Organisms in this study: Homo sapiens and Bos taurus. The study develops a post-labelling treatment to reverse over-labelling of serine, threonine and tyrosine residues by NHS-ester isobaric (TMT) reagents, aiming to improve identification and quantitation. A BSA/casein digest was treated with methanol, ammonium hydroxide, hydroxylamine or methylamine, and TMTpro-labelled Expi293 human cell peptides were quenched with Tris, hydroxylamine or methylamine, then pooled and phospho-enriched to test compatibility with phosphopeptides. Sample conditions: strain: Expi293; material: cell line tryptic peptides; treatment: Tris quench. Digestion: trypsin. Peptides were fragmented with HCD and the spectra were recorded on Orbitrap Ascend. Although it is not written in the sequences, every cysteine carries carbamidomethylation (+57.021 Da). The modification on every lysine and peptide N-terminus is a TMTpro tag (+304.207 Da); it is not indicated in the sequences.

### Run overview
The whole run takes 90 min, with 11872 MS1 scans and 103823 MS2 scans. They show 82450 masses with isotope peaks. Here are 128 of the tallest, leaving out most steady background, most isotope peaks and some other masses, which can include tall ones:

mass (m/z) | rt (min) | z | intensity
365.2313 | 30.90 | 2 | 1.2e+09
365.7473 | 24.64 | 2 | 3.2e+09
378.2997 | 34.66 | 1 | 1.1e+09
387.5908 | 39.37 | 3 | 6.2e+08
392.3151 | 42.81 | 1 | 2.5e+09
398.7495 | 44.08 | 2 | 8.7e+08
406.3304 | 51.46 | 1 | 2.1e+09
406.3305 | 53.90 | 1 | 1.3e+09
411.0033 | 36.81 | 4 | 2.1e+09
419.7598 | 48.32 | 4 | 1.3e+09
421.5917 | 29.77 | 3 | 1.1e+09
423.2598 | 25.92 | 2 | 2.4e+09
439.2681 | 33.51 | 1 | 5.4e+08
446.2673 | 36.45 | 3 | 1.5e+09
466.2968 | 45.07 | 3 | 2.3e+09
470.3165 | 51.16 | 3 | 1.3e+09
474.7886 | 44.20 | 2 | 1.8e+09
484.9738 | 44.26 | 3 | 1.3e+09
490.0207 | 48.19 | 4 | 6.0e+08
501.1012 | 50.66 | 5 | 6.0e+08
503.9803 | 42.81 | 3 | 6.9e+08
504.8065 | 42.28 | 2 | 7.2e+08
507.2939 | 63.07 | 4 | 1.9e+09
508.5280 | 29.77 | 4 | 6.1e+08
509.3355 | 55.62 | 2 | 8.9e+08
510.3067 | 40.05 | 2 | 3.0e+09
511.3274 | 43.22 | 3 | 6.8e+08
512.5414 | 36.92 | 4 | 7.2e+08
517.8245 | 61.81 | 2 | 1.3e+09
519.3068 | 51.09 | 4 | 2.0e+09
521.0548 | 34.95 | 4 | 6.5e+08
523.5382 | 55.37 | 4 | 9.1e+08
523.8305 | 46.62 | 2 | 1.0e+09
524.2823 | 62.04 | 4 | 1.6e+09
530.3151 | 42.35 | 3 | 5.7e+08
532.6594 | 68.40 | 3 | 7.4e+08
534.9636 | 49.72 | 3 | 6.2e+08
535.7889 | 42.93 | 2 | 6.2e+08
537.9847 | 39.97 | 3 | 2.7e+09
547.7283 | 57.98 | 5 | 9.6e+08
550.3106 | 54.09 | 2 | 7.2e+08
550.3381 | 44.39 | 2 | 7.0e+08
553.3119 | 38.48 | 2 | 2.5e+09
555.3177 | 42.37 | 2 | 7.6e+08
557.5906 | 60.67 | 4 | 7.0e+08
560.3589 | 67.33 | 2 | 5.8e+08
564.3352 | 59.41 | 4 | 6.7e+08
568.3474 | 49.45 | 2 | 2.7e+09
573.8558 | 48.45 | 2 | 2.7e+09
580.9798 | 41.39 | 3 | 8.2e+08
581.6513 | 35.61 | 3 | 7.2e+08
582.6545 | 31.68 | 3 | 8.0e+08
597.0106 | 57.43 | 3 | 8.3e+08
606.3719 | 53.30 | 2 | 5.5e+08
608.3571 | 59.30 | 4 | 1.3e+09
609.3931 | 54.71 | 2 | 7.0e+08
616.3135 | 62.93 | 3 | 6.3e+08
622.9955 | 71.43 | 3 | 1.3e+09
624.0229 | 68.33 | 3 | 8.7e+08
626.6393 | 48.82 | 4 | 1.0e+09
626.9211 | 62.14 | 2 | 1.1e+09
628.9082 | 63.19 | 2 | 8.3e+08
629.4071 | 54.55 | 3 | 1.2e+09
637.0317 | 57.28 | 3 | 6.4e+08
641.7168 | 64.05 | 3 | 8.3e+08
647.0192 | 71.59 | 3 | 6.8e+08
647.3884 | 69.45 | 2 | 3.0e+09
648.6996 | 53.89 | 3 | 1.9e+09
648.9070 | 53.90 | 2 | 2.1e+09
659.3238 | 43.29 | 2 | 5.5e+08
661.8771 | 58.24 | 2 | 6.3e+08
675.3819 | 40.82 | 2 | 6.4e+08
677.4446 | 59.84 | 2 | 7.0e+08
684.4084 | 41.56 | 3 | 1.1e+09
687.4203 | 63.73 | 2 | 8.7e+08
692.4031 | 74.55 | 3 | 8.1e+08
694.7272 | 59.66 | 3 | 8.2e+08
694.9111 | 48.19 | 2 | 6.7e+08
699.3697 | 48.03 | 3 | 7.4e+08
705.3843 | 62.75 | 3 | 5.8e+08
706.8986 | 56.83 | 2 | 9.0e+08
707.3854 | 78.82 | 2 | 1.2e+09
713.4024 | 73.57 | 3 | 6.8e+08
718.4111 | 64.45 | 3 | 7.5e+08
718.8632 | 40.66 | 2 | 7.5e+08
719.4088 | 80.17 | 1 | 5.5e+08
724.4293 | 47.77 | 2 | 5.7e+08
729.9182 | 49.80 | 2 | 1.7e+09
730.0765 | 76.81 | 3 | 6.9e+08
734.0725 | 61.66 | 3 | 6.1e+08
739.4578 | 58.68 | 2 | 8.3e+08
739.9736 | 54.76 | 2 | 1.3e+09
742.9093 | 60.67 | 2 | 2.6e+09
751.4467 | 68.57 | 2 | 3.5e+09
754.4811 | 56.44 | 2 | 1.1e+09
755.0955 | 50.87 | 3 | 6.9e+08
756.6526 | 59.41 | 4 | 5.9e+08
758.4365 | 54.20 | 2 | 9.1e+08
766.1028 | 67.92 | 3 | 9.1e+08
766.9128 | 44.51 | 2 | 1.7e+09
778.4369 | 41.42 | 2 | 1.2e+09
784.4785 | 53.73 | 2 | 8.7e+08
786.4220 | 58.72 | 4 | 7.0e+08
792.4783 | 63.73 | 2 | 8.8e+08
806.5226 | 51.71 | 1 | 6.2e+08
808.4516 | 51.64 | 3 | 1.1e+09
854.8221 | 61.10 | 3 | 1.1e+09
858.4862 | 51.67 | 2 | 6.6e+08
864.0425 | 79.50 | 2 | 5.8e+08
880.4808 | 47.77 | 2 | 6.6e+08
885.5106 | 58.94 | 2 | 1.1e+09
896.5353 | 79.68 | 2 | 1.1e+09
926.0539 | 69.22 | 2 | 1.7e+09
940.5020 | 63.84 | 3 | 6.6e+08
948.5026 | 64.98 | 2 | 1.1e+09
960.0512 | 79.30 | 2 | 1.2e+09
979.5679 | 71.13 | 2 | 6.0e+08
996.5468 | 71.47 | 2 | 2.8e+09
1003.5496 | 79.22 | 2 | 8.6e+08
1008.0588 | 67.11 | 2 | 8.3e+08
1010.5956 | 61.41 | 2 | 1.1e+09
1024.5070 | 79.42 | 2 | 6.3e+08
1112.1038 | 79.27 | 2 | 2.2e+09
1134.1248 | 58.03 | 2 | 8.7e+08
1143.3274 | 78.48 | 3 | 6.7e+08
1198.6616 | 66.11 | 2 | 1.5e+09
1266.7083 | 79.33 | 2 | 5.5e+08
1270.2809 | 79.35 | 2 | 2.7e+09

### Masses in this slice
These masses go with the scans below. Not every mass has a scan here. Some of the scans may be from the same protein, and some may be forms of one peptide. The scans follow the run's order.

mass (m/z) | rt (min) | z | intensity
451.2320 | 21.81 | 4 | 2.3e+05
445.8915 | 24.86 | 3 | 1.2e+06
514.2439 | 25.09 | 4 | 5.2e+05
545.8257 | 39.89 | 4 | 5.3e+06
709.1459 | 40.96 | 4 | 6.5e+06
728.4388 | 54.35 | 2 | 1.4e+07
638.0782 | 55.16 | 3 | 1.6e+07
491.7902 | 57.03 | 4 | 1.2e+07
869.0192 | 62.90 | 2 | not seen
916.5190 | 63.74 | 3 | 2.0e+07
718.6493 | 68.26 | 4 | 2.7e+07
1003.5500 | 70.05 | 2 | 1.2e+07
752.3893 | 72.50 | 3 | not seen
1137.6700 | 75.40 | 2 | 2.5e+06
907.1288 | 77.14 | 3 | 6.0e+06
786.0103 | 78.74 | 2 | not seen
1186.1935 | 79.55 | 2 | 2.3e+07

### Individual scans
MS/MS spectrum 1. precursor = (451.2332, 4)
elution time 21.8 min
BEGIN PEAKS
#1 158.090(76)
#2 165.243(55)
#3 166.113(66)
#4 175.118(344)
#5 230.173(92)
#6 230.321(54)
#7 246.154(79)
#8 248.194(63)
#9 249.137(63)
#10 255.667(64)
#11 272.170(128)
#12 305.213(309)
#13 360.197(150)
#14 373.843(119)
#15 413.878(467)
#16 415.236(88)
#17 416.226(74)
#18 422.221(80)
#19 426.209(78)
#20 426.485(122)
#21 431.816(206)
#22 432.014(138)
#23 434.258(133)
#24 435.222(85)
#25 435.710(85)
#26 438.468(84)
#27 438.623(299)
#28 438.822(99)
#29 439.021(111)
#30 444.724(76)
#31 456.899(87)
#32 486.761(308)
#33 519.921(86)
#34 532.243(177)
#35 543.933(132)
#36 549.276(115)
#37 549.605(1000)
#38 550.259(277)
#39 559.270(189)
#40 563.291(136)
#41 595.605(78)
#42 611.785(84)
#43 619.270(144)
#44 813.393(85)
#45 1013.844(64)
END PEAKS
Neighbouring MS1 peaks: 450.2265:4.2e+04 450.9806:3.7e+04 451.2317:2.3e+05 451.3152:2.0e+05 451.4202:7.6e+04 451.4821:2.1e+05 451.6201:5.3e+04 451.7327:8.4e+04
Fragment ions:
ion	m/z
y1	175.118
y2	246.154
y3	360.197
y5	532.243
y6	619.270
y8	813.393
y11+++	413.878
y12+++	456.899
b1	434.258
b2	563.291
y1-NH3	158.090
b5-NH3++	486.761
intact tag	305.213
Interpretation: EENRRPPSGDNAR (confidence 99%)
Protein: Elongin-A (ELOA, Q14241)

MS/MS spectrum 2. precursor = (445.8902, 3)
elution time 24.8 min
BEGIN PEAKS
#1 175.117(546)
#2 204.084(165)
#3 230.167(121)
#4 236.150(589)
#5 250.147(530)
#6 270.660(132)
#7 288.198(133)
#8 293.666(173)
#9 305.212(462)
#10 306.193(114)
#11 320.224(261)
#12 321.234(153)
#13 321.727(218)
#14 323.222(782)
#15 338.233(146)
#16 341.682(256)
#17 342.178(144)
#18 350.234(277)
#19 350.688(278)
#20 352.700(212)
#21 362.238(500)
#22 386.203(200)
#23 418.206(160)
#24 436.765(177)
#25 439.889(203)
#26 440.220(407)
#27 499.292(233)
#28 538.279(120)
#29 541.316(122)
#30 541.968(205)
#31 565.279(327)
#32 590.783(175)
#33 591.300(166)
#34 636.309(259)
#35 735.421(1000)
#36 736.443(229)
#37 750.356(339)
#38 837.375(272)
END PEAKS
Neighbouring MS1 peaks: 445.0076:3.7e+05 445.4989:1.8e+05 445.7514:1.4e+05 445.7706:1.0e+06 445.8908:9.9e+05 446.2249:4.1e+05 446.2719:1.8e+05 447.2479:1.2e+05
Fragment ions:
ion	m/z
y1	175.117
y3	418.206
y4	565.279
y5	636.309
y6	750.356
y7	837.375
b1	362.238
b2	499.292
b2++	250.147
b3++	293.666
b4++	350.688
b5++	386.203
b4-H2O++	341.682
b4-NH3++	342.178
p-H2O+++	439.889
p-NH3+++	440.220
intact tag	305.212
Interpretation: GHSNAFQDR (confidence 99%)
Protein: Elongin-A (ELOA, Q14241)

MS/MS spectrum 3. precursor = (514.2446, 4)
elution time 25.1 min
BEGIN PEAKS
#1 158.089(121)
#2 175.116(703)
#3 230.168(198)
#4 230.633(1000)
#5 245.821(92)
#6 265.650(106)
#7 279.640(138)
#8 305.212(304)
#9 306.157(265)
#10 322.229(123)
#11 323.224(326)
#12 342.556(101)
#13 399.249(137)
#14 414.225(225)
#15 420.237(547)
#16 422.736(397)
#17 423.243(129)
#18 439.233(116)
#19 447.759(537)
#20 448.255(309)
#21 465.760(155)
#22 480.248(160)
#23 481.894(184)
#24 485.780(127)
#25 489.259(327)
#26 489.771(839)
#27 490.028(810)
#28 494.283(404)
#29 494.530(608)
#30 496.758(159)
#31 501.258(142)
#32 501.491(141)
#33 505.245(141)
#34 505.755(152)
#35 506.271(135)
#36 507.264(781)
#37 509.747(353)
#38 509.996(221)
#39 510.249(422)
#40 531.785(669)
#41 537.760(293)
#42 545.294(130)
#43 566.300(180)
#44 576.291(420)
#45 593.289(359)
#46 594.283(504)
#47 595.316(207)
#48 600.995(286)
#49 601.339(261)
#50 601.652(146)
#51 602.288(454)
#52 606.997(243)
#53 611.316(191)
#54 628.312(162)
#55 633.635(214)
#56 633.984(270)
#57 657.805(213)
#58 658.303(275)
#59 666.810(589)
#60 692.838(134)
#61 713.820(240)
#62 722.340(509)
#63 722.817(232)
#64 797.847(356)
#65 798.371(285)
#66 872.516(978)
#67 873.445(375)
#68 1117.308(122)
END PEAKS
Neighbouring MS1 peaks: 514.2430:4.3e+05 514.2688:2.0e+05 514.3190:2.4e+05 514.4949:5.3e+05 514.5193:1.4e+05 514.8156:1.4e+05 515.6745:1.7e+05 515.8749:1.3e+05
Fragment ions:
ion	m/z
y1	175.116
y3++	230.633
y6++	422.736
y7++	480.248
y8++	537.760
y9++	602.288
y10++	666.810
b1	420.237
b2	507.264
b11++	797.847
y1-NH3	158.089
y6-NH3++	414.225
y10-H2O++	657.805
b2-H2O	489.259
b3-H2O	576.291
a3	566.300
p-H2O++++	509.747
intact tag	305.212
p-H2O++++ isotope	509.996
p-H2O++++ 2nd isotope	510.249
y10-H2O++ isotope	658.303
Interpretation: DSSQEEDDIRDERR (confidence 99%)
Protein: Zinc finger protein 711 (ZNF711, Q9Y462)

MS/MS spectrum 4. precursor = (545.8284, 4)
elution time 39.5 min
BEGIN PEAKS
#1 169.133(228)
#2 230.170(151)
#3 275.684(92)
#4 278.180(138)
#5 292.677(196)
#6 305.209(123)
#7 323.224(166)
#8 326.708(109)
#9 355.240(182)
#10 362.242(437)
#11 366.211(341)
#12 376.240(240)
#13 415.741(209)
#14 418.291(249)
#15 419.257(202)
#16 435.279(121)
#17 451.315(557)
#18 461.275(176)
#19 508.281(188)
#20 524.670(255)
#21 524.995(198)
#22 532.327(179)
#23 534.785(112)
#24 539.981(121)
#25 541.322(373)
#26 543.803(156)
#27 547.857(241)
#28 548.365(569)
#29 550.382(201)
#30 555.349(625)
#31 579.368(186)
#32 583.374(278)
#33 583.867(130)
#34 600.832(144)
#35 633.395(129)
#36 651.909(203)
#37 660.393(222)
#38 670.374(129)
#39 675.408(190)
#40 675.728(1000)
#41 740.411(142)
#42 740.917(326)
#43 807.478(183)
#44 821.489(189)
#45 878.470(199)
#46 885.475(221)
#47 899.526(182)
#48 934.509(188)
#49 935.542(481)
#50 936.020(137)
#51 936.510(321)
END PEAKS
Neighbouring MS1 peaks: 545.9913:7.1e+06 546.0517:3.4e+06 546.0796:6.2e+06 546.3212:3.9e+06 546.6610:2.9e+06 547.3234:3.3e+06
Fragment ions:
ion	m/z
y1	451.315
y2	548.365
y4++	547.857
y5++	583.374
y6++	651.909
b1	419.257
b2	532.327
b3	660.393
b4	807.478
b6++	508.281
b7++	543.803
b8++	600.832
b7-H2O++	534.785
p-H2O++++	541.322
intact tag	305.209
Interpretation: NIQFAHANKPK (confidence 99%)
Protein: Elongin-A (ELOA, Q14241)

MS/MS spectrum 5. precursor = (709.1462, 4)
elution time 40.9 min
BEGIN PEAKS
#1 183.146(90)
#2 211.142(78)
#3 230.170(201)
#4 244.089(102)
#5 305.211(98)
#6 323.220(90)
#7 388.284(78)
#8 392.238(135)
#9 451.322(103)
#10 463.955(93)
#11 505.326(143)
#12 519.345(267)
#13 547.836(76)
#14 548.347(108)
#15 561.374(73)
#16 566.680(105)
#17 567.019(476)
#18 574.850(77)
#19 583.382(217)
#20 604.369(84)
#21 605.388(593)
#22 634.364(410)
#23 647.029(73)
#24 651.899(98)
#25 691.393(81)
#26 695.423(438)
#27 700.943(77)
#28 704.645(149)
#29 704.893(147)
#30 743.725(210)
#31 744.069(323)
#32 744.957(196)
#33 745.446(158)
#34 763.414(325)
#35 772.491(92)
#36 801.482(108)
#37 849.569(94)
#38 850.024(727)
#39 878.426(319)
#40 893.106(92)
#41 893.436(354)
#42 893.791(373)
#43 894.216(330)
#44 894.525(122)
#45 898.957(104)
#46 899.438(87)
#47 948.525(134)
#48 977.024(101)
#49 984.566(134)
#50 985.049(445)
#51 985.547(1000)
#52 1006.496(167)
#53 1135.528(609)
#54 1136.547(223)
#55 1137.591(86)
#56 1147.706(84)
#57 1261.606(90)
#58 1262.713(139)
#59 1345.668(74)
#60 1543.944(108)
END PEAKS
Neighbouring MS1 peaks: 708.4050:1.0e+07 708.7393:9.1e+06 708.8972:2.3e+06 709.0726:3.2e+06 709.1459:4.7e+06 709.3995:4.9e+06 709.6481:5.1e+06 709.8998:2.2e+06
Fragment ions:
ion	m/z
y1	451.322
y3	605.388
y4++	519.345
y5++	583.382
y6++	651.899
y7++	695.423
y7+++	463.955
y8++	744.957
y9++	801.482
y10++	850.024
y10+++	567.019
b1	392.238
b2	505.326
b3	634.364
b4	763.414
b5	878.426
b6	1006.496
b7	1135.528
b9	1345.668
b13++	898.957
b14+++	743.725
p-H2O++++	704.645
p-NH3++++	704.893
internal PI-CO	183.146
internal PI	211.142
intact tag	305.211
Interpretation: SLEEDQEPIVSHQKPGK (confidence 99%)
Protein: Elongin-A (ELOA, Q14241)

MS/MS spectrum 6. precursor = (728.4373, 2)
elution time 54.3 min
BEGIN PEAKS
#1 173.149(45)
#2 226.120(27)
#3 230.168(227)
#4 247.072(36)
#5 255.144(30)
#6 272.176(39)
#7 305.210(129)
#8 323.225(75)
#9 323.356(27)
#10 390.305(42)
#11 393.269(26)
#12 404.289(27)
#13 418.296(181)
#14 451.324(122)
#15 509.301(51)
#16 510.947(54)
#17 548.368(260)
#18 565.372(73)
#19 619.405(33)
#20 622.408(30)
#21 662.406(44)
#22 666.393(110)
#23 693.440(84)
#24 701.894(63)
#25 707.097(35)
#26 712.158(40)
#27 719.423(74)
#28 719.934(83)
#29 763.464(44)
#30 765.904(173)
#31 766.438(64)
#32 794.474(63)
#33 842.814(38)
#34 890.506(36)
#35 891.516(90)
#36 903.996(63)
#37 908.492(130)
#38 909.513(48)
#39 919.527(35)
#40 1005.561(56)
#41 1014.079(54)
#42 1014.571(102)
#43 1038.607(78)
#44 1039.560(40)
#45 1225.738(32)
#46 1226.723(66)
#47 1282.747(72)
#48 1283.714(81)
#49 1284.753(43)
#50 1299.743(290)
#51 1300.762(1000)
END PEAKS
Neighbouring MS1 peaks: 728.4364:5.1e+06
Fragment ions:
ion	m/z
y1	451.324
y2	548.368
y3	662.406
y4	763.464
y6	891.516
y7	1038.607
b1	418.296
b2	565.372
b5	794.474
b7	1005.561
b6-H2O	890.506
a1	390.305
p-NH3++	719.934
Interpretation: LFGATNPK (confidence 99%)
Protein: N-alpha-acetyltransferase 15, NatA auxiliary subunit (NAA15, Q9BXJ9)

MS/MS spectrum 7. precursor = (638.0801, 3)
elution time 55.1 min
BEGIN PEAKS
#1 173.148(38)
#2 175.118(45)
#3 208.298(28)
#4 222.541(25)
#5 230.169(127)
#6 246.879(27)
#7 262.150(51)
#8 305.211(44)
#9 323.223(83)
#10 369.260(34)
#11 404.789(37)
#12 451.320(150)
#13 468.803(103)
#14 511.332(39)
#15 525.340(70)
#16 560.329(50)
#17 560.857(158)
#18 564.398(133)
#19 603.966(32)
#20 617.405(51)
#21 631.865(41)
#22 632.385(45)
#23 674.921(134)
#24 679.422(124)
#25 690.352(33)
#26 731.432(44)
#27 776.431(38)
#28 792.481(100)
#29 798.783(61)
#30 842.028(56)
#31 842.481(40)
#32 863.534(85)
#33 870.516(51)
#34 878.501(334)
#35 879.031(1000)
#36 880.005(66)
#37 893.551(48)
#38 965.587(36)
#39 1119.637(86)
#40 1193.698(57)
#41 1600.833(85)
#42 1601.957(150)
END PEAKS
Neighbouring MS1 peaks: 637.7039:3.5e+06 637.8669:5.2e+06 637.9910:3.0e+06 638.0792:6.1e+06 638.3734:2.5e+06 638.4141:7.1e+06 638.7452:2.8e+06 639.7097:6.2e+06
Fragment ions:
ion	m/z
y1	451.320
y2	564.398
y3	679.422
y5	863.534
b1++	369.260
b3++	468.803
b4++	525.340
b5++	560.857
b6++	617.405
b7++	674.921
intact tag	305.211
Interpretation: KAQIAIDIK (confidence 99%)
Protein: Exosome RNA helicase MTR4 (MTREX, P42285)

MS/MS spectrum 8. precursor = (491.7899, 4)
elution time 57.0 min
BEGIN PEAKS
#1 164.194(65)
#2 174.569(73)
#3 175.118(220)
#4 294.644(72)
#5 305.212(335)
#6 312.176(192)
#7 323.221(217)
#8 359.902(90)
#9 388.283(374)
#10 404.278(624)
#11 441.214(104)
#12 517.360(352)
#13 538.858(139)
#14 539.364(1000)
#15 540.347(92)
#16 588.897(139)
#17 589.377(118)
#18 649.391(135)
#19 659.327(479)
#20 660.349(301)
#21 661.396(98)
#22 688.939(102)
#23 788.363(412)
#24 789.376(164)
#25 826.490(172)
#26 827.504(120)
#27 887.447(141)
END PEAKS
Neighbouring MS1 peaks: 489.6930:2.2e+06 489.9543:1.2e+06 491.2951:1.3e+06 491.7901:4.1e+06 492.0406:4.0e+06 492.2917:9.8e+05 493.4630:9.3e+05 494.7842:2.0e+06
Fragment ions:
ion	m/z
y1	175.118
y2	312.176
y3	441.214
y4++	294.644
y5	659.327
y6	788.363
y7	887.447
b1	404.278
b2	517.360
b4++	539.364
b5++	588.897
b7++	688.939
intact tag	305.212
Interpretation: VIQKVEAFEHR (confidence 99%)
Protein: Exosome RNA helicase MTR4 (MTREX, P42285)

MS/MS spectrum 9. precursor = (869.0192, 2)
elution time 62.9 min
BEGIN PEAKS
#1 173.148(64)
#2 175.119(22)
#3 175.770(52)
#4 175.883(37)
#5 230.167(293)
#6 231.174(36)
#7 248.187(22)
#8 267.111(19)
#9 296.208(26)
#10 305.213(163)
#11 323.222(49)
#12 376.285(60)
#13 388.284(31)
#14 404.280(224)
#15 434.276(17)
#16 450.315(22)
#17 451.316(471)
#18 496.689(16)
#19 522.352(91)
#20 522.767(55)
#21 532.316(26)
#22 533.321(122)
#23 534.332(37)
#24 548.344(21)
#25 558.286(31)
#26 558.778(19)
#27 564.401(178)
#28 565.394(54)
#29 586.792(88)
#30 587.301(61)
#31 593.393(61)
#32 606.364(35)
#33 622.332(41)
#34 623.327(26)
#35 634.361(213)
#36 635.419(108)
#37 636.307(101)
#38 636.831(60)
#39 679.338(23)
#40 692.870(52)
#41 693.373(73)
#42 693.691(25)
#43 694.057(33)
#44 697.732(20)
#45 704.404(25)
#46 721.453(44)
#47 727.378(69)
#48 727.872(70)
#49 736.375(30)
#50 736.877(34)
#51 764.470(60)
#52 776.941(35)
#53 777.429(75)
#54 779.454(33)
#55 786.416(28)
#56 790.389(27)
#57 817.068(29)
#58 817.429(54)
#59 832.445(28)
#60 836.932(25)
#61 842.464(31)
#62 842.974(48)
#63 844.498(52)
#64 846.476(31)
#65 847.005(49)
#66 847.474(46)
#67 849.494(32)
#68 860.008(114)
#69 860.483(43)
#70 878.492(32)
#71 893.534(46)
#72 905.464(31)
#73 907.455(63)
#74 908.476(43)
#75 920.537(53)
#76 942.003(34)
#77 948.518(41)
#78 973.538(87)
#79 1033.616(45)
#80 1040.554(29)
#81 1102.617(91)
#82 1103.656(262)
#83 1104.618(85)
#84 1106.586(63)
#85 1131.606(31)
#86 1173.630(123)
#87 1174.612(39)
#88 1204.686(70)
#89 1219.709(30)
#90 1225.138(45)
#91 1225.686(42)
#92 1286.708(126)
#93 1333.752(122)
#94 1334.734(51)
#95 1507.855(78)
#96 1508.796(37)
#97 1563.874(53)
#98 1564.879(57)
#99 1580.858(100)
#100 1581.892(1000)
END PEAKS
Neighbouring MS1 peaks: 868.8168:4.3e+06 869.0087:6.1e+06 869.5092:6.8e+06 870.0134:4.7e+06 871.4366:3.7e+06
Fragment ions:
ion	m/z
y1	451.316
y2	564.401
y4	764.470
y5	893.534
y7	1103.656
y8	1204.686
y9	1333.752
b1	404.280
b2	533.321
b3	634.361
b5	844.498
b6	973.538
b7	1102.617
b8	1173.630
b9	1286.708
a1	376.285
a3	606.364
p-H2O++	860.008
p-NH3++	860.483
intact tag	305.213
Interpretation: VETPLEEAIK (confidence 90%)
Protein: N-alpha-acetyltransferase 15, NatA auxiliary subunit (NAA15, Q9BXJ9)

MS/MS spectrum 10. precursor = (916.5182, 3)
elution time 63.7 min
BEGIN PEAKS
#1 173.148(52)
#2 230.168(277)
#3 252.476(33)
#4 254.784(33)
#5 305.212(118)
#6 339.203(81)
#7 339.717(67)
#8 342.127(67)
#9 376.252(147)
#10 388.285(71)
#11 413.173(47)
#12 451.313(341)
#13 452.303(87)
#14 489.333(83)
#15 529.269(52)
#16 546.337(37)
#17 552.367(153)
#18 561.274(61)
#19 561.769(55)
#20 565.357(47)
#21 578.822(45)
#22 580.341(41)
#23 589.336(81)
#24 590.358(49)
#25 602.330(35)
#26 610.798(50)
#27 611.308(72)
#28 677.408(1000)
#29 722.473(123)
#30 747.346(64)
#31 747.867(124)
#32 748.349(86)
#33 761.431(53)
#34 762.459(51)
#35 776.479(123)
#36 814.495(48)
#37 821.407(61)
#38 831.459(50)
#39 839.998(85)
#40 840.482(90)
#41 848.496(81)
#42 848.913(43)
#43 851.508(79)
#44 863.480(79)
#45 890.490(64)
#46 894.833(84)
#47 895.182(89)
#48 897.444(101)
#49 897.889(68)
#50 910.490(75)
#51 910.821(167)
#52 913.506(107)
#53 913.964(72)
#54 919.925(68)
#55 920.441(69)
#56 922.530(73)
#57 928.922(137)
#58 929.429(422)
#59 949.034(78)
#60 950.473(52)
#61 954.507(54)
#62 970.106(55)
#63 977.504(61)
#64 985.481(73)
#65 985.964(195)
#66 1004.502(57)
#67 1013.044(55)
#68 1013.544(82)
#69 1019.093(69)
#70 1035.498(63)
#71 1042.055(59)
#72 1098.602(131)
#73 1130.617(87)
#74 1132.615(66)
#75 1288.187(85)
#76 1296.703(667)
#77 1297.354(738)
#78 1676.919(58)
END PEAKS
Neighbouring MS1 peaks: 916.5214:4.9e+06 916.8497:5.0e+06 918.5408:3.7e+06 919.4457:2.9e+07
Fragment ions:
ion	m/z
y1	451.313
y2	552.367
y4	722.473
y5	851.508
b1	376.252
b2	489.333
b6	890.490
b8	1132.615
b10++	839.998
b11++	913.506
b12++	949.034
b13++	1013.544
b14++	1042.055
b15++	1098.602
b10-NH3++	831.459
intact tag	305.212
Interpretation: AIGNTELENKFAEGITK (confidence 99%)
Protein: Exosome RNA helicase MTR4 (MTREX, P42285)

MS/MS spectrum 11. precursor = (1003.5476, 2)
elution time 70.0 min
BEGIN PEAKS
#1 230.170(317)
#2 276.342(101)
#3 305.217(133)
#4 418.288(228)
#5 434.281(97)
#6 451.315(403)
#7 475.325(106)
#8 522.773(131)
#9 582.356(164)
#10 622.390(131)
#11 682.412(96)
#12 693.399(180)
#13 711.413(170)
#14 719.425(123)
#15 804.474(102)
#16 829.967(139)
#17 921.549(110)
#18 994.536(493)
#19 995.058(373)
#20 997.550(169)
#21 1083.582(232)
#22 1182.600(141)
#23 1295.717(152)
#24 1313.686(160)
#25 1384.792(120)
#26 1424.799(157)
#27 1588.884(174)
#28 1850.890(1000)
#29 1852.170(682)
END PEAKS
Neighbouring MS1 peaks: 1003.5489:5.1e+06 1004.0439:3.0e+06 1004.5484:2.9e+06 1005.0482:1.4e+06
Fragment ions:
ion	m/z
y1	451.315
y2	582.356
y3	711.413
y9	1313.686
b2	475.325
b3	622.390
b8	1083.582
b10	1295.717
y3-H2O	693.399
p-H2O++	994.536
p-NH3++	995.058
intact tag	305.217
Interpretation: LGFATSSDVIEMK (confidence 99%)
Protein: Exosome RNA helicase MTR4 (MTREX, P42285)

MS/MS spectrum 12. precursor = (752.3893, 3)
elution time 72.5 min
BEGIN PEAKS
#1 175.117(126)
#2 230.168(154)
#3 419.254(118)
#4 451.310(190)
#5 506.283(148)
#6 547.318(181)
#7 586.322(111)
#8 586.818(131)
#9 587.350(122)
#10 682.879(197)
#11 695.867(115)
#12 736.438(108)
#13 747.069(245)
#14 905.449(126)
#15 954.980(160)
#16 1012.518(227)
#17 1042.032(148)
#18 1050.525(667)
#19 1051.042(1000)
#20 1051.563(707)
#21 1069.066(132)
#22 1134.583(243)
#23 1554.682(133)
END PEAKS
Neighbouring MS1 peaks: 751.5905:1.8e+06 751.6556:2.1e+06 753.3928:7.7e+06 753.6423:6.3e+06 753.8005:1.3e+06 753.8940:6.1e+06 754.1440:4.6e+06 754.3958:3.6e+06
Fragment ions: no ion series assigned
Interpretation: no peptide assigned

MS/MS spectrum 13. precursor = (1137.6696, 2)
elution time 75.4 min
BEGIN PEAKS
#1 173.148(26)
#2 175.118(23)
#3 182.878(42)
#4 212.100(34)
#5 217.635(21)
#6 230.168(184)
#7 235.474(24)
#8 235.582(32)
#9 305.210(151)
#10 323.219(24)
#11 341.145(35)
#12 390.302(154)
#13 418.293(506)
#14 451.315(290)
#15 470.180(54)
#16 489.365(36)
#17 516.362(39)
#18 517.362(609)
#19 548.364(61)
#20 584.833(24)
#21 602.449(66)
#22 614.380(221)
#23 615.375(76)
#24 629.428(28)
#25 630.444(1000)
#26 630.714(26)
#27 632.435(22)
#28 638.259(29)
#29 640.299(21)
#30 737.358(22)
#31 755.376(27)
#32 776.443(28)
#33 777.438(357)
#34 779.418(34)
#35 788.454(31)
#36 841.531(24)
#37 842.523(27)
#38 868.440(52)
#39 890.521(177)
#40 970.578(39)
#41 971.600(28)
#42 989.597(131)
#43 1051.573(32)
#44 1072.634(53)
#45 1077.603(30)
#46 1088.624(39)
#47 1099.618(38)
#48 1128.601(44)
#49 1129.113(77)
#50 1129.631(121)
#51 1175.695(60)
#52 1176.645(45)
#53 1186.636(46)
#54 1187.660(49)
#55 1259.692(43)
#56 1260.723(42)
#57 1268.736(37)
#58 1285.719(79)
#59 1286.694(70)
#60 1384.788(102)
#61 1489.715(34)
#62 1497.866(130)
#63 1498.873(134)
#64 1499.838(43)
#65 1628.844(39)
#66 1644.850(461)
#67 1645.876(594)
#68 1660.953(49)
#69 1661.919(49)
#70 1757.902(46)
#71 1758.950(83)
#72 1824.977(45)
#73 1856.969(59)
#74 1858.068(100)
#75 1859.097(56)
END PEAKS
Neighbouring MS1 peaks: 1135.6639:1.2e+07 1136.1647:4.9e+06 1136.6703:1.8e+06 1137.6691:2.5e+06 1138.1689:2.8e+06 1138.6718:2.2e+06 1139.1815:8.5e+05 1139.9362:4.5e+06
Fragment ions:
ion	m/z
y1	451.315
y2	614.380
y3	777.438
y4	890.521
y5	989.597
y7	1175.695
y11	1644.850
b1	418.293
b2	517.362
b3	630.444
b5	841.531
b6	970.578
b7	1099.618
b9	1285.719
b10	1384.788
b11	1497.866
a1	390.302
a2	489.365
a3	602.449
internal PN	212.100
internal PNE	341.145
internal PNEE	470.180
intact tag	305.210
b11 isotope	1498.873
Interpretation: IVIPNEESVVIYYK (confidence 90%)
Protein: Exosome RNA helicase MTR4 (MTREX, P42285)

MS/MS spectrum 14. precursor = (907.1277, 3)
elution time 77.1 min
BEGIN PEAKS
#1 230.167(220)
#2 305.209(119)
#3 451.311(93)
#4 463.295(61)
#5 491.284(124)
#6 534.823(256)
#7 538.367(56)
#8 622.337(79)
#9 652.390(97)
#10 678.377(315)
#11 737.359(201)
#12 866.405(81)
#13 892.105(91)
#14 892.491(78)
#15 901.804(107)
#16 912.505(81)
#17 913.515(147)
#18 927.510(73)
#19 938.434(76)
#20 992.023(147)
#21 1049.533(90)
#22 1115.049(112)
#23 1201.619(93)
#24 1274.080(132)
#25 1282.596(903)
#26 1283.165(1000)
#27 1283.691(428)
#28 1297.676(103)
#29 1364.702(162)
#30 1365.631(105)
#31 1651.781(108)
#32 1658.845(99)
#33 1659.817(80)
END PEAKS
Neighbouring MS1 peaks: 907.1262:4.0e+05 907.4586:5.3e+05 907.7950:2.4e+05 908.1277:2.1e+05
Fragment ions:
ion	m/z
y1	451.311
y3	652.390
y6++	534.823
y9++	678.377
y14++	927.510
y15++	992.023
y16++	1049.533
y17++	1115.049
b1	491.284
b2	622.337
b3	737.359
b4	866.405
b12	1651.781
a1	463.295
Interpretation: WMDEAQALDTADRFINSK (confidence 90%)
Protein: N-alpha-acetyltransferase 15, NatA auxiliary subunit (NAA15, Q9BXJ9)

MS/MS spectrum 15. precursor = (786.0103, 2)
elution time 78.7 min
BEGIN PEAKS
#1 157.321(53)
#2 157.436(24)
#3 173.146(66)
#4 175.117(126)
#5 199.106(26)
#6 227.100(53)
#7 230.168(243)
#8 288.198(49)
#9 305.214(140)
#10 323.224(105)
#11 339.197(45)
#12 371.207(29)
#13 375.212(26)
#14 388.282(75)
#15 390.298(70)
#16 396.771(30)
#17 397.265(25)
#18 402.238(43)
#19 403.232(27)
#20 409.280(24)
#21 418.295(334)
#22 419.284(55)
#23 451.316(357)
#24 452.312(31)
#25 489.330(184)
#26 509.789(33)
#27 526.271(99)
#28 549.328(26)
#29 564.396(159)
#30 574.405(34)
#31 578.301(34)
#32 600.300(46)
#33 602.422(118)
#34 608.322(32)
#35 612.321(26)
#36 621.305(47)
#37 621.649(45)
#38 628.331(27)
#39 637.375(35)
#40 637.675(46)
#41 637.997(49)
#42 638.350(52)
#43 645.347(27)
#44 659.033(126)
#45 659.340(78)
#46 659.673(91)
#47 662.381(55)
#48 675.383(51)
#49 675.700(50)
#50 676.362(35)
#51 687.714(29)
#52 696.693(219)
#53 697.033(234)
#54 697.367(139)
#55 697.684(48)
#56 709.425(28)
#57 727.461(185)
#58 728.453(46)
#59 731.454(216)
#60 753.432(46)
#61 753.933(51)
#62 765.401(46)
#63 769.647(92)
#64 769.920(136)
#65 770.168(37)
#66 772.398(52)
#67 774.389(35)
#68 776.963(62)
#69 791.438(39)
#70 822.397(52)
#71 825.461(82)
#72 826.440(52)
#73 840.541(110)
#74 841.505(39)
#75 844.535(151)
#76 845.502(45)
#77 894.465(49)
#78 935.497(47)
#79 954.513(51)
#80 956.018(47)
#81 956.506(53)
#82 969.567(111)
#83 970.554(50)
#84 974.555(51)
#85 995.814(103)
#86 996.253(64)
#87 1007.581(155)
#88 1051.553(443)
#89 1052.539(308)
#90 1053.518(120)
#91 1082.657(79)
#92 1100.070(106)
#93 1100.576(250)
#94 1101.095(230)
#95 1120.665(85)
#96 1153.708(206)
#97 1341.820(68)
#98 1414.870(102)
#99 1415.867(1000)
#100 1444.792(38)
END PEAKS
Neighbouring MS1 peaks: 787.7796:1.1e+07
Fragment ions:
ion	m/z
y1	451.316
y2	564.396
y3	727.461
y4	840.541
y6	1082.657
y7	1153.708
b1	418.295
b2	489.330
b3	602.422
b4	731.454
b5	844.535
b7	1120.665
a1	390.298
Interpretation: IAIEIYLK (confidence 90%)
Protein: N-alpha-acetyltransferase 15, NatA auxiliary subunit (NAA15, Q9BXJ9)

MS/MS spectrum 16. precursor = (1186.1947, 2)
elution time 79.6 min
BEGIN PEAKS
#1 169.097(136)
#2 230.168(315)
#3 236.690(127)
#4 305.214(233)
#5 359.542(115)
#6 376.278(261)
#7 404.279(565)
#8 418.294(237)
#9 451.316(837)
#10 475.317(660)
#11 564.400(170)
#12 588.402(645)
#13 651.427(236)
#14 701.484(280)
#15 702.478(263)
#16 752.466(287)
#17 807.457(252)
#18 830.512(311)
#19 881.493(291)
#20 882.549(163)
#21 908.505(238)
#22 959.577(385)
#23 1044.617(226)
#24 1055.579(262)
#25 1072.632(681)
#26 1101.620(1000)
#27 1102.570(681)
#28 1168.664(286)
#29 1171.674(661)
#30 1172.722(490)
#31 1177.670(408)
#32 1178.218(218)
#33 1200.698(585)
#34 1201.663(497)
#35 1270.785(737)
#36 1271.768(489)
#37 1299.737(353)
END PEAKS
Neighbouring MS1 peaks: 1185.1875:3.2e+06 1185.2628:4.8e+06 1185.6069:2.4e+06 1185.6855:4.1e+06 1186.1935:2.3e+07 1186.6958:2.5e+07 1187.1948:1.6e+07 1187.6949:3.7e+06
Fragment ions:
ion	m/z
y1	451.316
y2	564.400
y3	651.427
y9	1299.737
b1	404.279
b2	475.317
b3	588.402
b4	701.484
b6	959.577
b9	1270.785
p-NH3++	1177.670
intact tag	305.214
Interpretation: VAIIEELVVGYETSLK (confidence 99%)
Protein: N-alpha-acetyltransferase 15, NatA auxiliary subunit (NAA15, Q9BXJ9)

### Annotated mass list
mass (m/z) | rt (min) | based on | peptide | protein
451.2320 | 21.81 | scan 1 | EENRRPPSGDNAR | ELOA
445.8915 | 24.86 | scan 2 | GHSNAFQDR | ELOA
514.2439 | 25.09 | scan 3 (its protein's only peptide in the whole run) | DSSQEEDDIRDERR | ZNF711 (rests on one peptide)
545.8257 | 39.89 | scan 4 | NIQFAHANKPK | ELOA
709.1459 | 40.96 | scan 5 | SLEEDQEPIVSHQKPGK | ELOA
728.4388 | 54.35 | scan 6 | LFGATNPK | NAA15
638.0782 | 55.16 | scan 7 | KAQIAIDIK | MTREX
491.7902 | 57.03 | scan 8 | VIQKVEAFEHR | MTREX
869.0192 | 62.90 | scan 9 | VETPLEEAIK | NAA15
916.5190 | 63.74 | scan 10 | AIGNTELENKFAEGITK | MTREX
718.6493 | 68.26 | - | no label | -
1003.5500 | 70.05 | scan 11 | LGFATSSDVIEMK | MTREX
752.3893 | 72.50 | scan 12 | no label | -
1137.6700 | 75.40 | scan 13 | IVIPNEESVVIYYK | MTREX
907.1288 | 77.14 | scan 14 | WMDEAQALDTADRFINSK | NAA15
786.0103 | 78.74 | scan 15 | IAIEIYLK | NAA15
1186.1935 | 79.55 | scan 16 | VAIIEELVVGYETSLK | NAA15

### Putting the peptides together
- Scans 1, 2, 4 and 5: 4 peptides of Elongin-A (ELOA, Q14241). These scans cover residues 196-221, 278-290 and 647-657 of its 772 residues.
- Scans 6, 9, 14, 15 and 16: 5 peptides of N-alpha-acetyltransferase 15, NatA auxiliary subunit (NAA15, Q9BXJ9). These scans cover residues 339-354, 430-447, 560-567, 650-659 and 741-748 of its 866 residues.
- Scans 7, 8, 10, 11 and 13: 5 peptides of Exosome RNA helicase MTR4 (MTREX, P42285). These scans cover residues 615-628, 793-803, 825-833, 861-873 and 1013-1029 of its 1042 residues.